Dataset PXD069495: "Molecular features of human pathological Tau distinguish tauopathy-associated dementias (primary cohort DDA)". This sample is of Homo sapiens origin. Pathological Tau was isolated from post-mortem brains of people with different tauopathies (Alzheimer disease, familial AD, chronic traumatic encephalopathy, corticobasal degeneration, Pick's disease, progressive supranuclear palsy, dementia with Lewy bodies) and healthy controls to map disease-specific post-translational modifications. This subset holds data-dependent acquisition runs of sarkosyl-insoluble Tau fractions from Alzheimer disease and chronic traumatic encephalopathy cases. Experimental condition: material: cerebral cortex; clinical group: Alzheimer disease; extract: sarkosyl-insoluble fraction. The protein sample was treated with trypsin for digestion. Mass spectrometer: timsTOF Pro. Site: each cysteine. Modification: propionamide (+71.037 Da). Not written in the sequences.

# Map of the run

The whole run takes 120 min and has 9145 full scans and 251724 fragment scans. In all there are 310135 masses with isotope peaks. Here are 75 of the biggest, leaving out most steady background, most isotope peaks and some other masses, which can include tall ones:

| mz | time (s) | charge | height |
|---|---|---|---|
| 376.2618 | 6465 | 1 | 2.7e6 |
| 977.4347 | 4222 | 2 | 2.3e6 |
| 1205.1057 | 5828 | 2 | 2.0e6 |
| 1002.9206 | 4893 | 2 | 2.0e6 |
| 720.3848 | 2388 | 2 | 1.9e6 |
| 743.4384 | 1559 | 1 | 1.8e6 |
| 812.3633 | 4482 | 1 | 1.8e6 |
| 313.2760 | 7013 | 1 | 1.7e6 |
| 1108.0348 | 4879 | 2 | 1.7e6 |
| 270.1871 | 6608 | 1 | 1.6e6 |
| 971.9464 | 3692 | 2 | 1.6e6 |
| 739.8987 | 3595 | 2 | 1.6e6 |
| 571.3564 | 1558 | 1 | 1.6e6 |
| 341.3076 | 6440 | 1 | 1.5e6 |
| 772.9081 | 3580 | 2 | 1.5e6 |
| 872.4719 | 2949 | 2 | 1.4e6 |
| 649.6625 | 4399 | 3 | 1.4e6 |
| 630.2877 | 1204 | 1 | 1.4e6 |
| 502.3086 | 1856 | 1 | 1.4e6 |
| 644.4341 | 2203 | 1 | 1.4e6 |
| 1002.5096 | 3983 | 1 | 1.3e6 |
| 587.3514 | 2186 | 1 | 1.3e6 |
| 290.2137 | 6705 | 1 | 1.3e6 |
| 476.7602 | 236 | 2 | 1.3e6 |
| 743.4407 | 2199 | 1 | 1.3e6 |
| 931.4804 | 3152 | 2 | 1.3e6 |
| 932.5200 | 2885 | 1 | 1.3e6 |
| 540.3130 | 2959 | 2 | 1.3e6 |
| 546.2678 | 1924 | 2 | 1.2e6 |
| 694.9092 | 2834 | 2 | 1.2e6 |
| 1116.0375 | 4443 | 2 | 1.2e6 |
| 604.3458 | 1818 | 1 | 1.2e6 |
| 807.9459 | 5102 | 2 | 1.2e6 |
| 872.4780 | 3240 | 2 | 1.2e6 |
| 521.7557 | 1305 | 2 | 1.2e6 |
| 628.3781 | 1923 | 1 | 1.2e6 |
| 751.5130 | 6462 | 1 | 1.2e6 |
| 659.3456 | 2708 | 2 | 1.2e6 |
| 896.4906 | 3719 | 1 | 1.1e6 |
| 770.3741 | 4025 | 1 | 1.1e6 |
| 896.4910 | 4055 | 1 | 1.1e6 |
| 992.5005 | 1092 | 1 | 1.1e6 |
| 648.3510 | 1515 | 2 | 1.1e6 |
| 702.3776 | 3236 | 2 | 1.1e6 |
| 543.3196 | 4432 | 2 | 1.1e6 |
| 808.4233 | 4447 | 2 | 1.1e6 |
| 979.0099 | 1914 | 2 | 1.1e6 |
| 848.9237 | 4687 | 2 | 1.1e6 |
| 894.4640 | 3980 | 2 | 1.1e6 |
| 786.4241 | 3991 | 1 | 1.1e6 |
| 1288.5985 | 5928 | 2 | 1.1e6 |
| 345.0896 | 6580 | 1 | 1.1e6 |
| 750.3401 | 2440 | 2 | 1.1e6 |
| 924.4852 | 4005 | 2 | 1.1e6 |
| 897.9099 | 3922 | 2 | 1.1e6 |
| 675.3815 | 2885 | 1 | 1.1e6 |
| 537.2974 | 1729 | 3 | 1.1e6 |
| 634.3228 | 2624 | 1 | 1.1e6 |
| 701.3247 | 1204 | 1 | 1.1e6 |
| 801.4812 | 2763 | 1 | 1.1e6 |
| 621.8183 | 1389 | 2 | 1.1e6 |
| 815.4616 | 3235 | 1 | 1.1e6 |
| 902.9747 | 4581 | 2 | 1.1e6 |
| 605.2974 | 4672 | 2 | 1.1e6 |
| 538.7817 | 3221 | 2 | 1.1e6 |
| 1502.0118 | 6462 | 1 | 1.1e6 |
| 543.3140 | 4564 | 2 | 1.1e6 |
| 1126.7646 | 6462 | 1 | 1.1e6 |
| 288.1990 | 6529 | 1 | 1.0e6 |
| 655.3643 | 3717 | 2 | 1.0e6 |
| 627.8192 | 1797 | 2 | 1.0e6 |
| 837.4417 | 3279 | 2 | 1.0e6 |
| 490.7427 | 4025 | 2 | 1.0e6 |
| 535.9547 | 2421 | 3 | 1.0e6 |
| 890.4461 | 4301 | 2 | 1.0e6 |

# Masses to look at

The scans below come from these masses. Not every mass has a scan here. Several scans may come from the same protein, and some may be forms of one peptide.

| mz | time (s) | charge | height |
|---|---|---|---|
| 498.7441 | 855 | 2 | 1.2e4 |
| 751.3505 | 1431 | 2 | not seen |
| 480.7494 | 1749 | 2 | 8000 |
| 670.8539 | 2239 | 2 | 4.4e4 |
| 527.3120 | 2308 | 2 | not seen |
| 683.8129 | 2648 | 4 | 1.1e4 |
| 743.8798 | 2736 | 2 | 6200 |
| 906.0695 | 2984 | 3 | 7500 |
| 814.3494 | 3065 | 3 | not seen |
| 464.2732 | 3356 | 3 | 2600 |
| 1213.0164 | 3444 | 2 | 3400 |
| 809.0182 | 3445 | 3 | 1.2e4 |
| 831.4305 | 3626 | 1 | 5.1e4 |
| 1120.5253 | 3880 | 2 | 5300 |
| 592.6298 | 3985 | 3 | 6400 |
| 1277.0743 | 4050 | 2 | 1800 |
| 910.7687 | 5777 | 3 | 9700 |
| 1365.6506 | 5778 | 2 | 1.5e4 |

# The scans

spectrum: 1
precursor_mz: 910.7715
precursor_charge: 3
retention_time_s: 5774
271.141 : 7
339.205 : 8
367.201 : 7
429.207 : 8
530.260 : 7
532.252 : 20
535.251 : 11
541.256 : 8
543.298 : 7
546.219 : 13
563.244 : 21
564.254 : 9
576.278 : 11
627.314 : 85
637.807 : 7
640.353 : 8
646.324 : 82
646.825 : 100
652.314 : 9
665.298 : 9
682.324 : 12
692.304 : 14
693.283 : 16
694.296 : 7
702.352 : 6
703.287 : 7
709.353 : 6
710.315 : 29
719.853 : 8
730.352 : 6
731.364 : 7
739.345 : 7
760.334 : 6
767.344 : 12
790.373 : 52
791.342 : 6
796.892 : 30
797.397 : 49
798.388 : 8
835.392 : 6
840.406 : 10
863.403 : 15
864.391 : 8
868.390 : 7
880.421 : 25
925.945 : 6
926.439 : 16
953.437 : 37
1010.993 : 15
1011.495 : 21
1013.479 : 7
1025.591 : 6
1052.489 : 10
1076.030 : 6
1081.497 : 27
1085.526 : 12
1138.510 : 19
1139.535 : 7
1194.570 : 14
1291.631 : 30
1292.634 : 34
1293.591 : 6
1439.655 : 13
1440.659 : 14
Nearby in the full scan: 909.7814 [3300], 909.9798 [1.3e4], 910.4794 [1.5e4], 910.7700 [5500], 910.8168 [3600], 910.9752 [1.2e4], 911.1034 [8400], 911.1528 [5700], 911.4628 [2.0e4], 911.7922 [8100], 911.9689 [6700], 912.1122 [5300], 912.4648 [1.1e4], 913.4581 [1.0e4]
What each peak is:
367.201  y_3
530.260  y_4
627.314  y_5
790.373  y_6
953.437  y_7
1081.497  y_8
541.256  y_8^2
1194.570  y_9
1291.631  y_10
646.324  y_10^2
719.853  y_11^2
796.892  y_13^2
840.406  y_14^2
925.945  y_16^2
1010.993  y_18^2
271.141  b_3
563.244  b_5
710.315  b_6
767.344  b_7
880.421  b_8
1138.510  b_11
1439.655  b_14
637.807  y_10-NH3^2
1076.030  y_19-NH3^2
546.219  b_5-NH3
692.304  b_6-H2O
693.283  b_6-NH3
863.403  b_8-NH3
535.251  a_5
739.345  a_7
339.205  PLQ internal
646.825  y_10^2 isotope
797.397  y_13^2 isotope
1011.495  y_18^2 isotope
1292.634  y_10 isotope
1440.659  b_14 isotope
Possible peptides:
1. GNVEYFGLGNSPGFPLQYYPYYGK [almost certain, 99%]
From: Sodium/potassium-transporting ATPase subunit beta-1 (ATP1B1, P05026)

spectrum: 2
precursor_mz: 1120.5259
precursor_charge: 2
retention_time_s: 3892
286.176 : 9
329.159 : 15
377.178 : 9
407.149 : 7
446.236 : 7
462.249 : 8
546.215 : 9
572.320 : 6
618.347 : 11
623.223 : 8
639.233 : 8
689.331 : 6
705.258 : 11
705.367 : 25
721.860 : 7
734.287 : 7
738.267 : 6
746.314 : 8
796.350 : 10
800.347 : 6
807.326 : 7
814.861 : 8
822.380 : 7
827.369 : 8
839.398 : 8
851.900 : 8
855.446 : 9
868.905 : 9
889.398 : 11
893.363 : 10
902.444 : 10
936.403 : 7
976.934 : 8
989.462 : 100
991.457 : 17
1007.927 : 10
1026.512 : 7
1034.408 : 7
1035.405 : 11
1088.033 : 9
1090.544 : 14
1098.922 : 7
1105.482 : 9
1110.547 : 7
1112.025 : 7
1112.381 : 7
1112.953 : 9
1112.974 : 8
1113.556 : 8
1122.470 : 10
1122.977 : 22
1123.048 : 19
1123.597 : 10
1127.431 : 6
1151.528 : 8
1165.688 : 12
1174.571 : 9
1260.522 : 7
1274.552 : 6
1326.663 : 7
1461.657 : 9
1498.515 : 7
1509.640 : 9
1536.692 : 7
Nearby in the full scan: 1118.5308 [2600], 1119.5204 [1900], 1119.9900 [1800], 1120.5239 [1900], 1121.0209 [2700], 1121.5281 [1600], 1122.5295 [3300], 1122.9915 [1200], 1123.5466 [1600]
What each peak is:
705.367  y_7
868.905  y_18^2
989.462  y_21^2
1151.528  b_12
1112.025  precursor-NH3^2
Possible peptides:
1. YVPGSSGSSN[+0.9840]TLPTADPFTGAGR [about even, 45%]
From: Phospholipase A-2-activating protein (PLAA, Q9Y263), if the peptide is right

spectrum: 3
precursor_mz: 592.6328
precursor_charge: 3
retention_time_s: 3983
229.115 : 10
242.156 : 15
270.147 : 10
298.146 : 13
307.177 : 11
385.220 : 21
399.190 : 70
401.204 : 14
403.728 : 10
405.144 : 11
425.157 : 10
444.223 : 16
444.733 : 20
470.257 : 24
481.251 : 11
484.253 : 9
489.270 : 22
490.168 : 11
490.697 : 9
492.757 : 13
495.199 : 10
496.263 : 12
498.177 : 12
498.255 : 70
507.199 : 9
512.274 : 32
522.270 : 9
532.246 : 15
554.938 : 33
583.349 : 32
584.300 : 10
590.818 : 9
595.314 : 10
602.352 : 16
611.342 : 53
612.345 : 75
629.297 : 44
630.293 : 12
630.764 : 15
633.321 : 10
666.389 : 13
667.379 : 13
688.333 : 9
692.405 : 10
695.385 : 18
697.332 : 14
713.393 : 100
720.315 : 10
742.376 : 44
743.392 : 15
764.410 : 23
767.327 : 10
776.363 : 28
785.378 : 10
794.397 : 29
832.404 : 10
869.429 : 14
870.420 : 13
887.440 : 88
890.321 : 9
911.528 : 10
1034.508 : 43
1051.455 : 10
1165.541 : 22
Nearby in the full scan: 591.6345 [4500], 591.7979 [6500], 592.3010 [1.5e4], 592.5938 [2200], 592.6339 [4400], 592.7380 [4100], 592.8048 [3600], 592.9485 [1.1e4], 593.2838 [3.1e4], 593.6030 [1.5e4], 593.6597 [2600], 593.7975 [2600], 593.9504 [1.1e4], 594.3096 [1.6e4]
What each peak is:
385.220  y_3
612.345  y_5
713.393  y_6
887.440  y_7
444.223  y_7^2
1034.508  y_8
1165.541  y_9
697.332  y_11^2
554.938  y_14^3
512.274  b_5
611.342  b_6
742.376  b_7
481.251  y_4-H2O
595.314  y_5-NH3
695.385  y_6-H2O
869.429  y_7-H2O
870.420  y_7-NH3
688.333  y_11-H2O^2
399.190  PTAE internal
401.204  TAEV internal
498.255  PTAEV internal
629.297  PTAEVM internal
Possible peptides:
1. LPTAEVMFCTLNTHK [almost certain, 99%]
From: PDZ domain-containing protein GIPC1 (GIPC1, O14908)

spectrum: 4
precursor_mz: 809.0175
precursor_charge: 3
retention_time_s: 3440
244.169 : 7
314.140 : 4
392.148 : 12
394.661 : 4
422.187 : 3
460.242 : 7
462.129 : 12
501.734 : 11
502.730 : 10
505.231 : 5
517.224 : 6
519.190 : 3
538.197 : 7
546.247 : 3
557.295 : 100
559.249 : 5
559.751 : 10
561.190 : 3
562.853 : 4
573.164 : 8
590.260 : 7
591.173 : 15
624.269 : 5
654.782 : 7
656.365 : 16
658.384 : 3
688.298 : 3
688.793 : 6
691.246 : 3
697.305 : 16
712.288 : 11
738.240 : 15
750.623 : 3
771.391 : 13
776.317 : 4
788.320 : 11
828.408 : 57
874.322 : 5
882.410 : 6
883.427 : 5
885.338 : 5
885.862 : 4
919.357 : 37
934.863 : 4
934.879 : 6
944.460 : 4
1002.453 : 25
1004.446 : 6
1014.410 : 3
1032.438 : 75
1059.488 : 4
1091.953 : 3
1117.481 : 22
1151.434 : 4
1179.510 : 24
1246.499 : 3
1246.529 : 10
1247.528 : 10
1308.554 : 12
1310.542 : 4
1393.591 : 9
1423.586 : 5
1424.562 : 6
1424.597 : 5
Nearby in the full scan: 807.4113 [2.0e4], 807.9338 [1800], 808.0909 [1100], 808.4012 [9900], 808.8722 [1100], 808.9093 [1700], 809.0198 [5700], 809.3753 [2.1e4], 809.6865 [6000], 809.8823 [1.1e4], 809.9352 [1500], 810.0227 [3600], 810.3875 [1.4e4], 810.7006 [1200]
What each peak is:
244.169  y_2
460.242  y_4
557.295  y_5
656.365  y_6
771.391  y_7
828.408  y_8
1002.453  y_9
501.734  y_9^2
1117.481  y_10
559.249  y_10^2
1246.529  y_11
1393.591  y_12
697.305  y_12^2
788.320  b_7
394.661  b_7^2
919.357  b_8
1032.438  b_9
1179.510  b_10
590.260  b_10^2
1308.554  b_11
654.782  b_11^2
1423.586  b_12
712.288  b_12^2
885.338  b_15^2
934.879  b_16^2
688.298  y_12-H2O^2
688.793  y_12-NH3^2
1004.446  a_9
392.148  FED internal
462.129  DCGD internal
505.231  IFED internal
1247.528  y_11 isotope
1424.597  b_12 isotope
Possible peptides:
1. DSAQRDDMIFEDCGDVPSEPK [almost certain, 99%]
From: Sodium/potassium-transporting ATPase subunit beta-1 (ATP1B1, P05026)

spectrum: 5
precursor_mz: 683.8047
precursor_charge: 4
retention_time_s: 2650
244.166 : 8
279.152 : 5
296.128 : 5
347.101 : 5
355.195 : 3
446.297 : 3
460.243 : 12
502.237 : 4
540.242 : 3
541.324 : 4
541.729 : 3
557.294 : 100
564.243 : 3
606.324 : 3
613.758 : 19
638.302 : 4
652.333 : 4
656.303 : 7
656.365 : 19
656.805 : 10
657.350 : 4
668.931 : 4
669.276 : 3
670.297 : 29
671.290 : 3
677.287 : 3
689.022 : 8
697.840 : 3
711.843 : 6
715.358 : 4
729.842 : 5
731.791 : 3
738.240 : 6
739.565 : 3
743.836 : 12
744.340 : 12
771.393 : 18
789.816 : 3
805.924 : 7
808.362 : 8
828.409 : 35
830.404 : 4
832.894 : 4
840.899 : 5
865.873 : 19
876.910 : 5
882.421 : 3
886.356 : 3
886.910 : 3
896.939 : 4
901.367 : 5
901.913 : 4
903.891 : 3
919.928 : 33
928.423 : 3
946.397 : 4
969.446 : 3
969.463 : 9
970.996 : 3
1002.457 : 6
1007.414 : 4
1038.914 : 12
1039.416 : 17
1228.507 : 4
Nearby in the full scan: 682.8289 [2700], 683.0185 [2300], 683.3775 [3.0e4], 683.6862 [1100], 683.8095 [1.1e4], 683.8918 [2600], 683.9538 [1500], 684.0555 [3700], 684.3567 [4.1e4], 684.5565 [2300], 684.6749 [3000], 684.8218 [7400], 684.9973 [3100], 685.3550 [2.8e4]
Relative to scan 4, this peptide measures about 307.16 Da heavier. The peaks in common include that scan's y_2, y_4, y_5, y_6, y_7, y_8 and y_9. Shifted by that mass, divided by the ion's charge: scan 4's b_10^2 to 743.836 (b_12^2 here), b_11^2 to 808.362 (b_13^2 here), b_12^2 to 865.873 (b_14^2 here), b_15^2 to 1038.914 (b_17^2 here).
What each peak is:
244.166  y_2
460.243  y_4
557.294  y_5
279.152  y_5^2
656.365  y_6
771.393  y_7
828.409  y_8
1002.457  y_9
540.242  b_9^2
613.758  b_10^2
670.297  b_11^2
743.836  b_12^2
808.362  b_13^2
865.873  b_14^2
1038.914  b_17^2
355.195  y_3-H2O
1228.507  y_11-H2O
347.101  DCG internal
744.340  b_12^2 isotope
1039.416  b_17^2 isotope
Possible peptides:
1. YKDSAQRDDM[+15.9949]IFEDCGDVPSEPK [almost certain, 99%]
From: Sodium/potassium-transporting ATPase subunit beta-1 (ATP1B1, P05026)

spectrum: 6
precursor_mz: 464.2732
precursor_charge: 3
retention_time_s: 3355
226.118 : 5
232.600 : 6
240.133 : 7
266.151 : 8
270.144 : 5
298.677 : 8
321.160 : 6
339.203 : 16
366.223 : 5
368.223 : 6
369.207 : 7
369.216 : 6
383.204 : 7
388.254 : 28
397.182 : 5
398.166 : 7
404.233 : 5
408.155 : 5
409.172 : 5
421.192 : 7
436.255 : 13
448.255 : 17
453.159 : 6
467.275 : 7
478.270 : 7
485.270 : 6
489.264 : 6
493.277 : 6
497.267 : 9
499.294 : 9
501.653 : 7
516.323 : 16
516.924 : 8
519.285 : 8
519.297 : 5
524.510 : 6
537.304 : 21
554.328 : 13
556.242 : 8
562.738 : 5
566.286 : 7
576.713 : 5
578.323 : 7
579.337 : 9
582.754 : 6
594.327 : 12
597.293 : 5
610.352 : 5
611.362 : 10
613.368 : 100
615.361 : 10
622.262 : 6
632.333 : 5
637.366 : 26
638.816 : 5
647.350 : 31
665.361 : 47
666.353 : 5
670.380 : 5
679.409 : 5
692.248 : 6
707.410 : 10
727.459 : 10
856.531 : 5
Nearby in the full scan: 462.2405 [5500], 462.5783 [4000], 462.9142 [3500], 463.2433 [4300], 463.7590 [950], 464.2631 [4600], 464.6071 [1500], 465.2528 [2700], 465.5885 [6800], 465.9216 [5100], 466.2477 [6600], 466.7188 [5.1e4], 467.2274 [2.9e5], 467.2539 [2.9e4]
What each peak is:
388.254  y_3
516.323  y_4
613.368  y_5
266.151  b_3
436.255  b_5
537.304  b_6
665.361  b_7
499.294  y_4-NH3
298.677  y_5-NH3^2
554.328  y_10-H2O^2
519.297  b_6-H2O
647.350  b_7-H2O
637.366  a_7
226.118  PQ internal
339.203  QIP internal
369.216  PGLT internal
594.327  PPGLTQ internal
610.352  PGLTQI internal
Possible peptides:
1. APPGLTQIPQIQK [almost certain, 99%]
From: Sodium/potassium-transporting ATPase subunit beta-1 (ATP1B1, P05026)

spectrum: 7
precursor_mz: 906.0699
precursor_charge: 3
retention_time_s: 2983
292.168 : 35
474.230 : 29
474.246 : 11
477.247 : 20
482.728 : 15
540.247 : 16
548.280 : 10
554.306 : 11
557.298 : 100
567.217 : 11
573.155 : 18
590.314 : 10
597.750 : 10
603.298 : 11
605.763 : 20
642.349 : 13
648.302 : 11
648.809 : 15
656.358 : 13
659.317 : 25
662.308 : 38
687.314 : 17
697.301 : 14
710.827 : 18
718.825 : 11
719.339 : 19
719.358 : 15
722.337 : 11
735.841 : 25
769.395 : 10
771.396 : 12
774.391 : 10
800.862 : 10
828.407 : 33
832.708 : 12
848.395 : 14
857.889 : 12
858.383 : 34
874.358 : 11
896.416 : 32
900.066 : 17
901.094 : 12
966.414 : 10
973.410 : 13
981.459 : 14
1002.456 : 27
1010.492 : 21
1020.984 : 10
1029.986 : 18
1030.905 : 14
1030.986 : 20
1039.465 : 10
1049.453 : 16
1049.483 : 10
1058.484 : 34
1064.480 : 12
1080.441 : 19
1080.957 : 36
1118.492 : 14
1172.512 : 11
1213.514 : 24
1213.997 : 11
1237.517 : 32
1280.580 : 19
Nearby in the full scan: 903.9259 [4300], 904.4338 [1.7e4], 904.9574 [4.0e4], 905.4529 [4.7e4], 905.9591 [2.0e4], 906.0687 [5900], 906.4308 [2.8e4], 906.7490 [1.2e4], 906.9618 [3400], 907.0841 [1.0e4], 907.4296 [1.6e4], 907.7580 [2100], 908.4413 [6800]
Relative to scan 5, the neutral mass is about 16.00 Da lighter. Shared peaks include scan 5's b_9^2, y_5, y_6, y_7, y_8 and y_9. Shifted by that mass, divided by the ion's charge: scan 5's b_10^2 to 605.763, b_11^2 to 662.308, b_12^2 to 735.841, b_14^2 to 857.889, b_17^2 to 1030.905.
What each peak is:
557.298  y_5
656.358  y_6
771.396  y_7
828.407  y_8
1002.456  y_9
697.301  y_12^2
292.168  b_2
482.728  b_8^2
540.247  b_9^2
605.763  b_10^2
662.308  b_11^2
735.841  b_12^2
857.889  b_14^2
973.410  b_16^2
1030.905  b_17^2
1080.441  b_18^2
1172.512  b_20^2
900.066  precursor-H2O^3
Possible peptides:
1. YKDSAQRDDMIFEDCGDVPSEPK [almost certain, 99%]
From: Sodium/potassium-transporting ATPase subunit beta-1 (ATP1B1, P05026)

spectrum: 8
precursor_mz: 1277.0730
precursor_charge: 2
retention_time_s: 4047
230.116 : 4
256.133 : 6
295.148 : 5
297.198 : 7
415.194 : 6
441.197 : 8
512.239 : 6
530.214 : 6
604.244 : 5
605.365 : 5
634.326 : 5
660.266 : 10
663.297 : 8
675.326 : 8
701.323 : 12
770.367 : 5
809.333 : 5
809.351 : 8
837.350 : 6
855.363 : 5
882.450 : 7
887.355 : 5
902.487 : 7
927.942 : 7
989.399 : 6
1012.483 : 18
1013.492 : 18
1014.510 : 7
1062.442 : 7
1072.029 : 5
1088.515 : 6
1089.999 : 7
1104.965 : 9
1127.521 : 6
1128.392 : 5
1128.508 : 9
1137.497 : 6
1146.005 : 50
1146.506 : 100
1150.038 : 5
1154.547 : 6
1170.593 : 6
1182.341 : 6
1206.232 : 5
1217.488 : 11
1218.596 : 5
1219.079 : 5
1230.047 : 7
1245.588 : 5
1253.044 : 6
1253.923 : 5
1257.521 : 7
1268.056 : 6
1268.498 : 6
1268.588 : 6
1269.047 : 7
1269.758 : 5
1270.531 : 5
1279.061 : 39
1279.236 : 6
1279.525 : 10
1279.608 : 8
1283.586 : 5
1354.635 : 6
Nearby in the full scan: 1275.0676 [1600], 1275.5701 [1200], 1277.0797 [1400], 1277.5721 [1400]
What each peak is:
1012.483  y_9
1127.521  y_10
1283.586  y_12
1354.635  y_13
1146.005  y_23^2
809.351  b_8
1270.531  b_13
1137.497  y_23-NH3^2
1268.056  precursor-H2O^2
1013.492  y_9 isotope
1146.506  y_23^2 isotope
Possible peptides:
1. YVPGSASM[+15.9949]GTTMAGVDPFTGNSAYR [more likely than not, 75%]
2. YVPGSASMGTTM[+15.9949]AGVDPFTGNSAYR [less likely, 15%]
The doubt is over which residue is modified.
From: Phospholipase A-2-activating protein (PLAA, Q9Y263)

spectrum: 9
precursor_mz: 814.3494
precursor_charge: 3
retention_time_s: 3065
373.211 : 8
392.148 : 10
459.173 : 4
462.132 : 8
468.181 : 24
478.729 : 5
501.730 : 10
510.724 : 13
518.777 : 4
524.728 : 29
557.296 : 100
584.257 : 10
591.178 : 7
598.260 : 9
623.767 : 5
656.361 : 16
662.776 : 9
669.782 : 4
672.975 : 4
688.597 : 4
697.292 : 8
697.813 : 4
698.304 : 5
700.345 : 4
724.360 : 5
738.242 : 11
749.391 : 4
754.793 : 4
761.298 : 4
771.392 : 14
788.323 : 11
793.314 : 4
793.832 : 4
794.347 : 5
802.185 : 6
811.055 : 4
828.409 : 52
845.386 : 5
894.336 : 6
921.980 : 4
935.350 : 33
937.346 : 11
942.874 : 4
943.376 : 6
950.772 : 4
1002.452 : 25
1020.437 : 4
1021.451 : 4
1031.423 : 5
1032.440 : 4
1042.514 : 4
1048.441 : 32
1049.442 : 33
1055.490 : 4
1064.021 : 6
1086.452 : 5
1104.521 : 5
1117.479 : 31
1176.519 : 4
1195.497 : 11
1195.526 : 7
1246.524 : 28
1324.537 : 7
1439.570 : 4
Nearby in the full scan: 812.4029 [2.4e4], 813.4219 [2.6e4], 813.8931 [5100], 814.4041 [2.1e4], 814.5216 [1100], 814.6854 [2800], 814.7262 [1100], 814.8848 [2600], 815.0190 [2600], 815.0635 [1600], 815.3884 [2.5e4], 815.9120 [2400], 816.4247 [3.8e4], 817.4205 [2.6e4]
Against scan 4, the neutral mass is about 16.00 Da heavier. Recurring here: scan 4's y_6, y_7, y_8, y_9, y_9^2, y_10, y_11 and y_12^2. Moved by the same mass, divided by the ion's charge: that scan's b_8 to 935.350, b_9 to 1048.441, b_10 to 1195.497, b_10^2 to 598.260, b_11 to 1324.537.
What each peak is:
373.211  y_3
557.296  y_5
656.361  y_6
771.392  y_7
828.409  y_8
1002.452  y_9
501.730  y_9^2
1117.479  y_10
1246.524  y_11
623.767  y_11^2
697.292  y_12^2
1020.437  y_17^2
788.323  b_7
935.350  b_8
468.181  b_8^2
1048.441  b_9
524.728  b_9^2
1195.497  b_10
598.260  b_10^2
1324.537  b_11
662.776  b_11^2
1439.570  b_12
942.874  b_16^2
459.173  b_8-H2O^2
1031.423  b_9-NH3
392.148  FED internal
462.132  DCGD internal
943.376  b_16^2 isotope
1049.442  b_9 isotope
Possible peptides:
1. DSAQRDDM[+15.9949]IFEDCGDVPSEPK [almost certain, 99%]
From: Sodium/potassium-transporting ATPase subunit beta-1 (ATP1B1, P05026)

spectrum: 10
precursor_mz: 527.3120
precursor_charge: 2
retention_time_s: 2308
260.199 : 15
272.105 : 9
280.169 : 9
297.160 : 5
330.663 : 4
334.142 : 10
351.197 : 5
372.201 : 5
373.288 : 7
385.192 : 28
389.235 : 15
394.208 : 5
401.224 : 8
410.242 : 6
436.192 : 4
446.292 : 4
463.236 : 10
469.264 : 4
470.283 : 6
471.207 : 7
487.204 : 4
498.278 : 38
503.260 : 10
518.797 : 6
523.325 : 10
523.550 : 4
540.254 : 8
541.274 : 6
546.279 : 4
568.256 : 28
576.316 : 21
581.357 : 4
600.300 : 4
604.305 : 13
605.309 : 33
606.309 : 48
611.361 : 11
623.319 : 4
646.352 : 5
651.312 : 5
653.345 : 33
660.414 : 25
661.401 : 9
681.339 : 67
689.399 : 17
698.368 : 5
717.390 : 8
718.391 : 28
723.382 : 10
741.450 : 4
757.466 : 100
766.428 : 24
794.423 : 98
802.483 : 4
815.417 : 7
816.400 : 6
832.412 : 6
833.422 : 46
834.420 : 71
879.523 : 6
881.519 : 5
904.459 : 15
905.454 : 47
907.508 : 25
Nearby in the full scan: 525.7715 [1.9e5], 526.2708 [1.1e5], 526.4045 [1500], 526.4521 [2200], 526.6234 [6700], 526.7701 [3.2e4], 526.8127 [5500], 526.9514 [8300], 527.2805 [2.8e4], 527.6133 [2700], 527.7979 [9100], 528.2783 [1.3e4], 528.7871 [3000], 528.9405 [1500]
What each peak is:
260.199  y_2
373.288  y_3
660.414  y_5
757.466  y_6
297.160  b_3
394.208  b_4
568.256  b_5
681.339  b_6
794.423  b_7
907.508  b_8
653.345  a_6
766.428  a_7
518.797  precursor-NH3^2
385.192  PCI internal
401.224  CII internal
498.278  PCII internal
611.361  PCIII internal
Possible peptides:
1. [-18.0106]-EGKPCIIIK [about even, 45%]
From: Sodium/potassium-transporting ATPase subunit beta-1 (ATP1B1, P05026), if the peptide is right

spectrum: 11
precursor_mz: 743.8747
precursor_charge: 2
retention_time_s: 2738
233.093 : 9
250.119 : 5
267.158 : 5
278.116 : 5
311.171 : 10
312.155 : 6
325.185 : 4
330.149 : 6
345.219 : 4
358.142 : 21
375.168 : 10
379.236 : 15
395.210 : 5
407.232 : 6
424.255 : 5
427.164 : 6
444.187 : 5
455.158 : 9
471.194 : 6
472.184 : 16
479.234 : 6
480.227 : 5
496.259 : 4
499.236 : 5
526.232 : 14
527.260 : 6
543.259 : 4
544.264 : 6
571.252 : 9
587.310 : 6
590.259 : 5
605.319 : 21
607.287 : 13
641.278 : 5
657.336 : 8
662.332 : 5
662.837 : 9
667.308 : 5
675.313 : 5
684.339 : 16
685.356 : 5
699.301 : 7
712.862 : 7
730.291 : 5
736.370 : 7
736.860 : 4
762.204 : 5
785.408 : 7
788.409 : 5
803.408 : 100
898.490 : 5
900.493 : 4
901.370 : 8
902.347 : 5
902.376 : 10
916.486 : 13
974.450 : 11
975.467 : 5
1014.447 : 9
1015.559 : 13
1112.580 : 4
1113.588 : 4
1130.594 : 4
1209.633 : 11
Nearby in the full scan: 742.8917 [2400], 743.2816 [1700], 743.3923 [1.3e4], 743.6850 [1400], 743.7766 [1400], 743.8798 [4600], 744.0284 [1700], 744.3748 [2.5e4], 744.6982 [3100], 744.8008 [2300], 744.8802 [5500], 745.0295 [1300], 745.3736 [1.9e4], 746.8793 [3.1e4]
What each peak is:
479.234  y_4
607.287  y_5
803.408  y_7
916.486  y_8
1015.559  y_9
1112.580  y_10
1209.633  y_11
605.319  y_11^2
662.332  y_12^2
278.116  b_2
375.168  b_3
472.184  b_4
571.252  b_5
684.339  b_6
590.259  y_5-NH3
785.408  y_7-H2O
898.490  y_8-H2O
358.142  b_3-NH3
455.158  b_4-NH3
667.308  b_6-NH3
250.119  a_2
444.187  a_4
543.259  a_5
325.185  PVQ internal
407.232  PN[-17.0265]VL internal
499.236  PVQC internal
1113.588  y_10 isotope
Possible peptides:
1. YNPN[-17.0265]VLPVQCTGK [highly likely, 90%]
From: Sodium/potassium-transporting ATPase subunit beta-1 (ATP1B1, P05026)

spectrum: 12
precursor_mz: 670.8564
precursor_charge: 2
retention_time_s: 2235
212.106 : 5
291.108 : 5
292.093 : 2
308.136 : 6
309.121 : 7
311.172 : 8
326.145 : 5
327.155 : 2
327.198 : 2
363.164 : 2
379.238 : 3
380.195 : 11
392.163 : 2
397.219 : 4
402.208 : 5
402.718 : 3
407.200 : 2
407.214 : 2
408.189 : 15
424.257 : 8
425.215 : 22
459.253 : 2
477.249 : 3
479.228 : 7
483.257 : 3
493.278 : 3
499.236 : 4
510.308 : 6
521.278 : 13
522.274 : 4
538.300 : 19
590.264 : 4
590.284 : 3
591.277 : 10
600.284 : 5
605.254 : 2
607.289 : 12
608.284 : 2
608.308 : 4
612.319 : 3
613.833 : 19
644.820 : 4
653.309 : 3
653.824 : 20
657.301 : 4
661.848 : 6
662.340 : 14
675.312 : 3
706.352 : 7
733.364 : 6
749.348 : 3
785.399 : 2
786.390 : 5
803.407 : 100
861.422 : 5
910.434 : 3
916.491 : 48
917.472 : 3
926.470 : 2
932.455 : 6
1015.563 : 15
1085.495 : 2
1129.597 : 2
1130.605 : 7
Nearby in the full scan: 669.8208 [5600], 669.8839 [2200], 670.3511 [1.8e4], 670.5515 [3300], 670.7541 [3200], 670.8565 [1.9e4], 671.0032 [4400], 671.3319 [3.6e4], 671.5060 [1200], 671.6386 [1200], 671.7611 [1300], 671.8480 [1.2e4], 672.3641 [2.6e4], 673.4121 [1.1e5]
Relative to scan 11, this peptide measures about 146.04 Da lighter. Shared peaks include that scan's y_4, y_5, y_7, y_8 and y_9. Shifted by that mass: that scan's b_4 to 326.145 (b_3 here), b_5 to 425.215 (b_4 here), b_6 to 538.300 (b_5 here).
What each peak is:
479.228  y_4
607.289  y_5
706.352  y_6
803.407  y_7
402.208  y_7^2
916.491  y_8
1015.563  y_9
1129.597  y_10
613.833  y_11^2
212.106  b_2
326.145  b_3
425.215  b_4
538.300  b_5
590.264  y_5-NH3
785.399  y_7-H2O
786.390  y_7-NH3
308.136  b_3-H2O
309.121  b_3-NH3
407.200  b_4-H2O
408.189  b_4-NH3
521.278  b_5-NH3
397.219  a_4
661.848  precursor-H2O^2
662.340  precursor-NH3^2
311.172  PNV internal
424.257  PNVL internal
499.236  PVQC internal
600.284  PVQCT internal
657.301  PVQCTG internal
Possible peptides:
1. NPNVLPVQCTGK [almost certain, 99%]
From: Sodium/potassium-transporting ATPase subunit beta-1 (ATP1B1, P05026)

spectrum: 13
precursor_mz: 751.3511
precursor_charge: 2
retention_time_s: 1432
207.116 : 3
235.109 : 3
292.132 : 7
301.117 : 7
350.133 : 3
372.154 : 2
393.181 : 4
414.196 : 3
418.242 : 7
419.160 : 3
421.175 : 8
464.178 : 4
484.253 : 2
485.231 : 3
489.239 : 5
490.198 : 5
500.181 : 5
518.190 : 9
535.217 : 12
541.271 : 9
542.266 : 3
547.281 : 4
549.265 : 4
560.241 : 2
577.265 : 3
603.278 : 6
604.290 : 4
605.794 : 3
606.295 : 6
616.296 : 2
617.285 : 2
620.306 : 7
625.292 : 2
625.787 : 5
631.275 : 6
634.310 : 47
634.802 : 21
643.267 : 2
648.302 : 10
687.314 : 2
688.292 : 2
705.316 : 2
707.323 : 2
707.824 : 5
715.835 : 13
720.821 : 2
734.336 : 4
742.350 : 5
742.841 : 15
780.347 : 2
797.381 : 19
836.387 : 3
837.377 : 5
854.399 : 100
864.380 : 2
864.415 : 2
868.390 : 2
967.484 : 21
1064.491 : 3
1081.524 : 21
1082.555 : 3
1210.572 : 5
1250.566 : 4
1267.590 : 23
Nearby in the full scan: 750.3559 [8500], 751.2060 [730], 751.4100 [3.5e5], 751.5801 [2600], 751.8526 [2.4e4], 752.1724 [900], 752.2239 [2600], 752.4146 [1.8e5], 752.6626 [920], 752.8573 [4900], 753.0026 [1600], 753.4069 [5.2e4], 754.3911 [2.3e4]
What each peak is:
418.242  y_3
547.281  y_4
634.310  y_5
797.381  y_6
854.399  y_7
967.484  y_8
484.253  y_8^2
1081.524  y_9
541.271  y_9^2
1210.572  y_10
605.794  y_10^2
1267.590  y_11
715.835  y_12^2
235.109  b_2
292.132  b_3
421.175  b_4
535.217  b_5
648.302  b_6
705.316  b_7
868.390  b_8
616.296  y_5-H2O
617.285  y_5-NH3
780.347  y_6-NH3
836.387  y_7-H2O
837.377  y_7-NH3
1064.491  y_9-NH3
1250.566  y_11-NH3
625.292  y_11-H2O^2
625.787  y_11-NH3^2
707.323  y_12-NH3^2
518.190  b_5-NH3
631.275  b_6-NH3
687.314  b_7-H2O
688.292  b_7-NH3
207.116  a_2
393.181  a_4
620.306  a_6
742.350  precursor-H2O^2
742.841  precursor-NH3^2
301.117  GEN internal
350.133  YGE internal
464.178  YGEN internal
Possible peptides:
1. AYGENIGYSEKDR [almost certain, 99%]
From: Sodium/potassium-transporting ATPase subunit beta-1 (ATP1B1, P05026)

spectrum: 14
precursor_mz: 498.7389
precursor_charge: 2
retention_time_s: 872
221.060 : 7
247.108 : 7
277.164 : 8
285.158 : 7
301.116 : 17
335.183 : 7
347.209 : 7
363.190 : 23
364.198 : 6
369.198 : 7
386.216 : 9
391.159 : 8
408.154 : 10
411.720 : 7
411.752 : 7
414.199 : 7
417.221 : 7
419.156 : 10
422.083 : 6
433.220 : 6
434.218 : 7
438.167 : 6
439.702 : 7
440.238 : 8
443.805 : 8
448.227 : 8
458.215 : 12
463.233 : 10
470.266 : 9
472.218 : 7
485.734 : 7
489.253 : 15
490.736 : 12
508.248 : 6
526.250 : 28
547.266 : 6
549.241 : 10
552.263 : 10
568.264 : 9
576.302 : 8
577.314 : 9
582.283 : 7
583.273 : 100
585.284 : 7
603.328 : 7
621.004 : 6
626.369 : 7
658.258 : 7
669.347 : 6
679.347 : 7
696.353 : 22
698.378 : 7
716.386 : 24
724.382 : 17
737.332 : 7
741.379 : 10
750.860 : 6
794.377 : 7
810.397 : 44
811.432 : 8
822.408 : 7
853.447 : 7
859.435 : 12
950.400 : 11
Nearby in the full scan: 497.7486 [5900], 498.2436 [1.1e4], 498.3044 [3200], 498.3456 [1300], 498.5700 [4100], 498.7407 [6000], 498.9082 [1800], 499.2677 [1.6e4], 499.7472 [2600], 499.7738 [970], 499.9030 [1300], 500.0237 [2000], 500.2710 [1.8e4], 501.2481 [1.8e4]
What each peak is:
363.190  y_3
526.250  y_4
583.273  y_5
696.353  y_6
810.397  y_7
301.116  b_3
414.199  b_4
508.248  y_4-H2O
285.158  NIG internal
Possible peptides:
1. GENIGYSEK [almost certain, 99%]
From: Sodium/potassium-transporting ATPase subunit beta-1 (ATP1B1, P05026)

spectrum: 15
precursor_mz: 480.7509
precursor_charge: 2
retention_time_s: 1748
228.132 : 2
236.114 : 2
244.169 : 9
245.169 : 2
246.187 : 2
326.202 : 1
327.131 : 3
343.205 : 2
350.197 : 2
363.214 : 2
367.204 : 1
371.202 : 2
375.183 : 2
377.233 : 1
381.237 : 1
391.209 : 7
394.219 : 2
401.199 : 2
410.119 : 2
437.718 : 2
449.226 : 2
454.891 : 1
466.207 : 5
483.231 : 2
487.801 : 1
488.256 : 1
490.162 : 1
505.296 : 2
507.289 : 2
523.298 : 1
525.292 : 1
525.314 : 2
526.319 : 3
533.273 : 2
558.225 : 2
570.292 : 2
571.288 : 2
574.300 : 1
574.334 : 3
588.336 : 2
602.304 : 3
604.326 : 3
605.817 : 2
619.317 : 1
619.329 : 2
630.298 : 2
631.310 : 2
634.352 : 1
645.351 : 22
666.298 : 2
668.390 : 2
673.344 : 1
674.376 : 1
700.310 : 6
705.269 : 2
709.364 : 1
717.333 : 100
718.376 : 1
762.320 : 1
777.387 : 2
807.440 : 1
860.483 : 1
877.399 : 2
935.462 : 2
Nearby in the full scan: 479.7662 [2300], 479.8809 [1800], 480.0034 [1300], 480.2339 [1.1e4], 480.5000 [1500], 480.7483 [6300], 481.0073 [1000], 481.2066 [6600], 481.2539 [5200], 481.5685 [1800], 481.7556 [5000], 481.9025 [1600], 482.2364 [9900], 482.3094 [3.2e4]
What each peak is:
244.169  y_2
570.292  y_5
391.209  b_3
488.256  b_4
602.304  b_5
717.333  b_6
709.364  y_6-NH3
700.310  b_6-NH3
363.214  a_3
327.131  PND internal
483.231  RPND internal
245.169  y_2 isotope
Possible peptides:
1. SFRPNDPK [more likely than not, 80%]
From: Sodium/potassium-transporting ATPase subunit beta-1 (ATP1B1, P05026), if the peptide is right

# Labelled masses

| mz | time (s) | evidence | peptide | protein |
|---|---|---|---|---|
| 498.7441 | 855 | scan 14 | GENIGYSEK | ATP1B1 |
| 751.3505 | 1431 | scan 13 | AYGENIGYSEKDR | ATP1B1 |
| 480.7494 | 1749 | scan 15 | SFRPNDPK (uncertain) | ATP1B1, if the peptide is right |
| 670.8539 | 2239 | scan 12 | NPNVLPVQCTGK | ATP1B1 |
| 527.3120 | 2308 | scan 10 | [-18.0106]-EGKPCIIIK (only a guess) | ATP1B1, if the peptide is right |
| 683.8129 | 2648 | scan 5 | YKDSAQRDDM[+15.9949]IFEDCGDVPSEPK | ATP1B1 |
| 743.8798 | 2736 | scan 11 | YNPN[-17.0265]VLPVQCTGK | ATP1B1 |
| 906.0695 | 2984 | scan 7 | YKDSAQRDDMIFEDCGDVPSEPK | ATP1B1 |
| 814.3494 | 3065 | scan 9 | DSAQRDDM[+15.9949]IFEDCGDVPSEPK | ATP1B1 |
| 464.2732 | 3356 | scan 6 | APPGLTQIPQIQK | ATP1B1 |
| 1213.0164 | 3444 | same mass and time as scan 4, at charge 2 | DSAQRDDMIFEDCGDVPSEPK | ATP1B1 |
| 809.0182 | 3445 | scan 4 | DSAQRDDMIFEDCGDVPSEPK | ATP1B1 |
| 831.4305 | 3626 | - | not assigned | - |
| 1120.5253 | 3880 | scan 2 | YVPGSSGSSN[+0.9840]TLPTADPFTGAGR (only a guess) | PLAA, if the peptide is right |
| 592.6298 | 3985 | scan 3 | LPTAEVMFCTLNTHK | GIPC1 |
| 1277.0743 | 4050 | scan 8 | YVPGSASM[+15.9949]GTTMAGVDPFTGNSAYR (site uncertain) | PLAA |
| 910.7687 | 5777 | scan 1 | GNVEYFGLGNSPGFPLQYYPYYGK | ATP1B1 |
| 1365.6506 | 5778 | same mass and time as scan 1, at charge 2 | GNVEYFGLGNSPGFPLQYYPYYGK | ATP1B1 |

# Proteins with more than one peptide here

- Scans 1, 4, 5, 6, 7, 9, 11, 12, 13 and 14: 8 peptides of Sodium/potassium-transporting ATPase subunit beta-1 (ATP1B1, P05026). These scans cover residues 73-85, 112-134, 204-216, 225-248 and 278-290 of its 303 residues. Scans 10 and 15 may belong here too.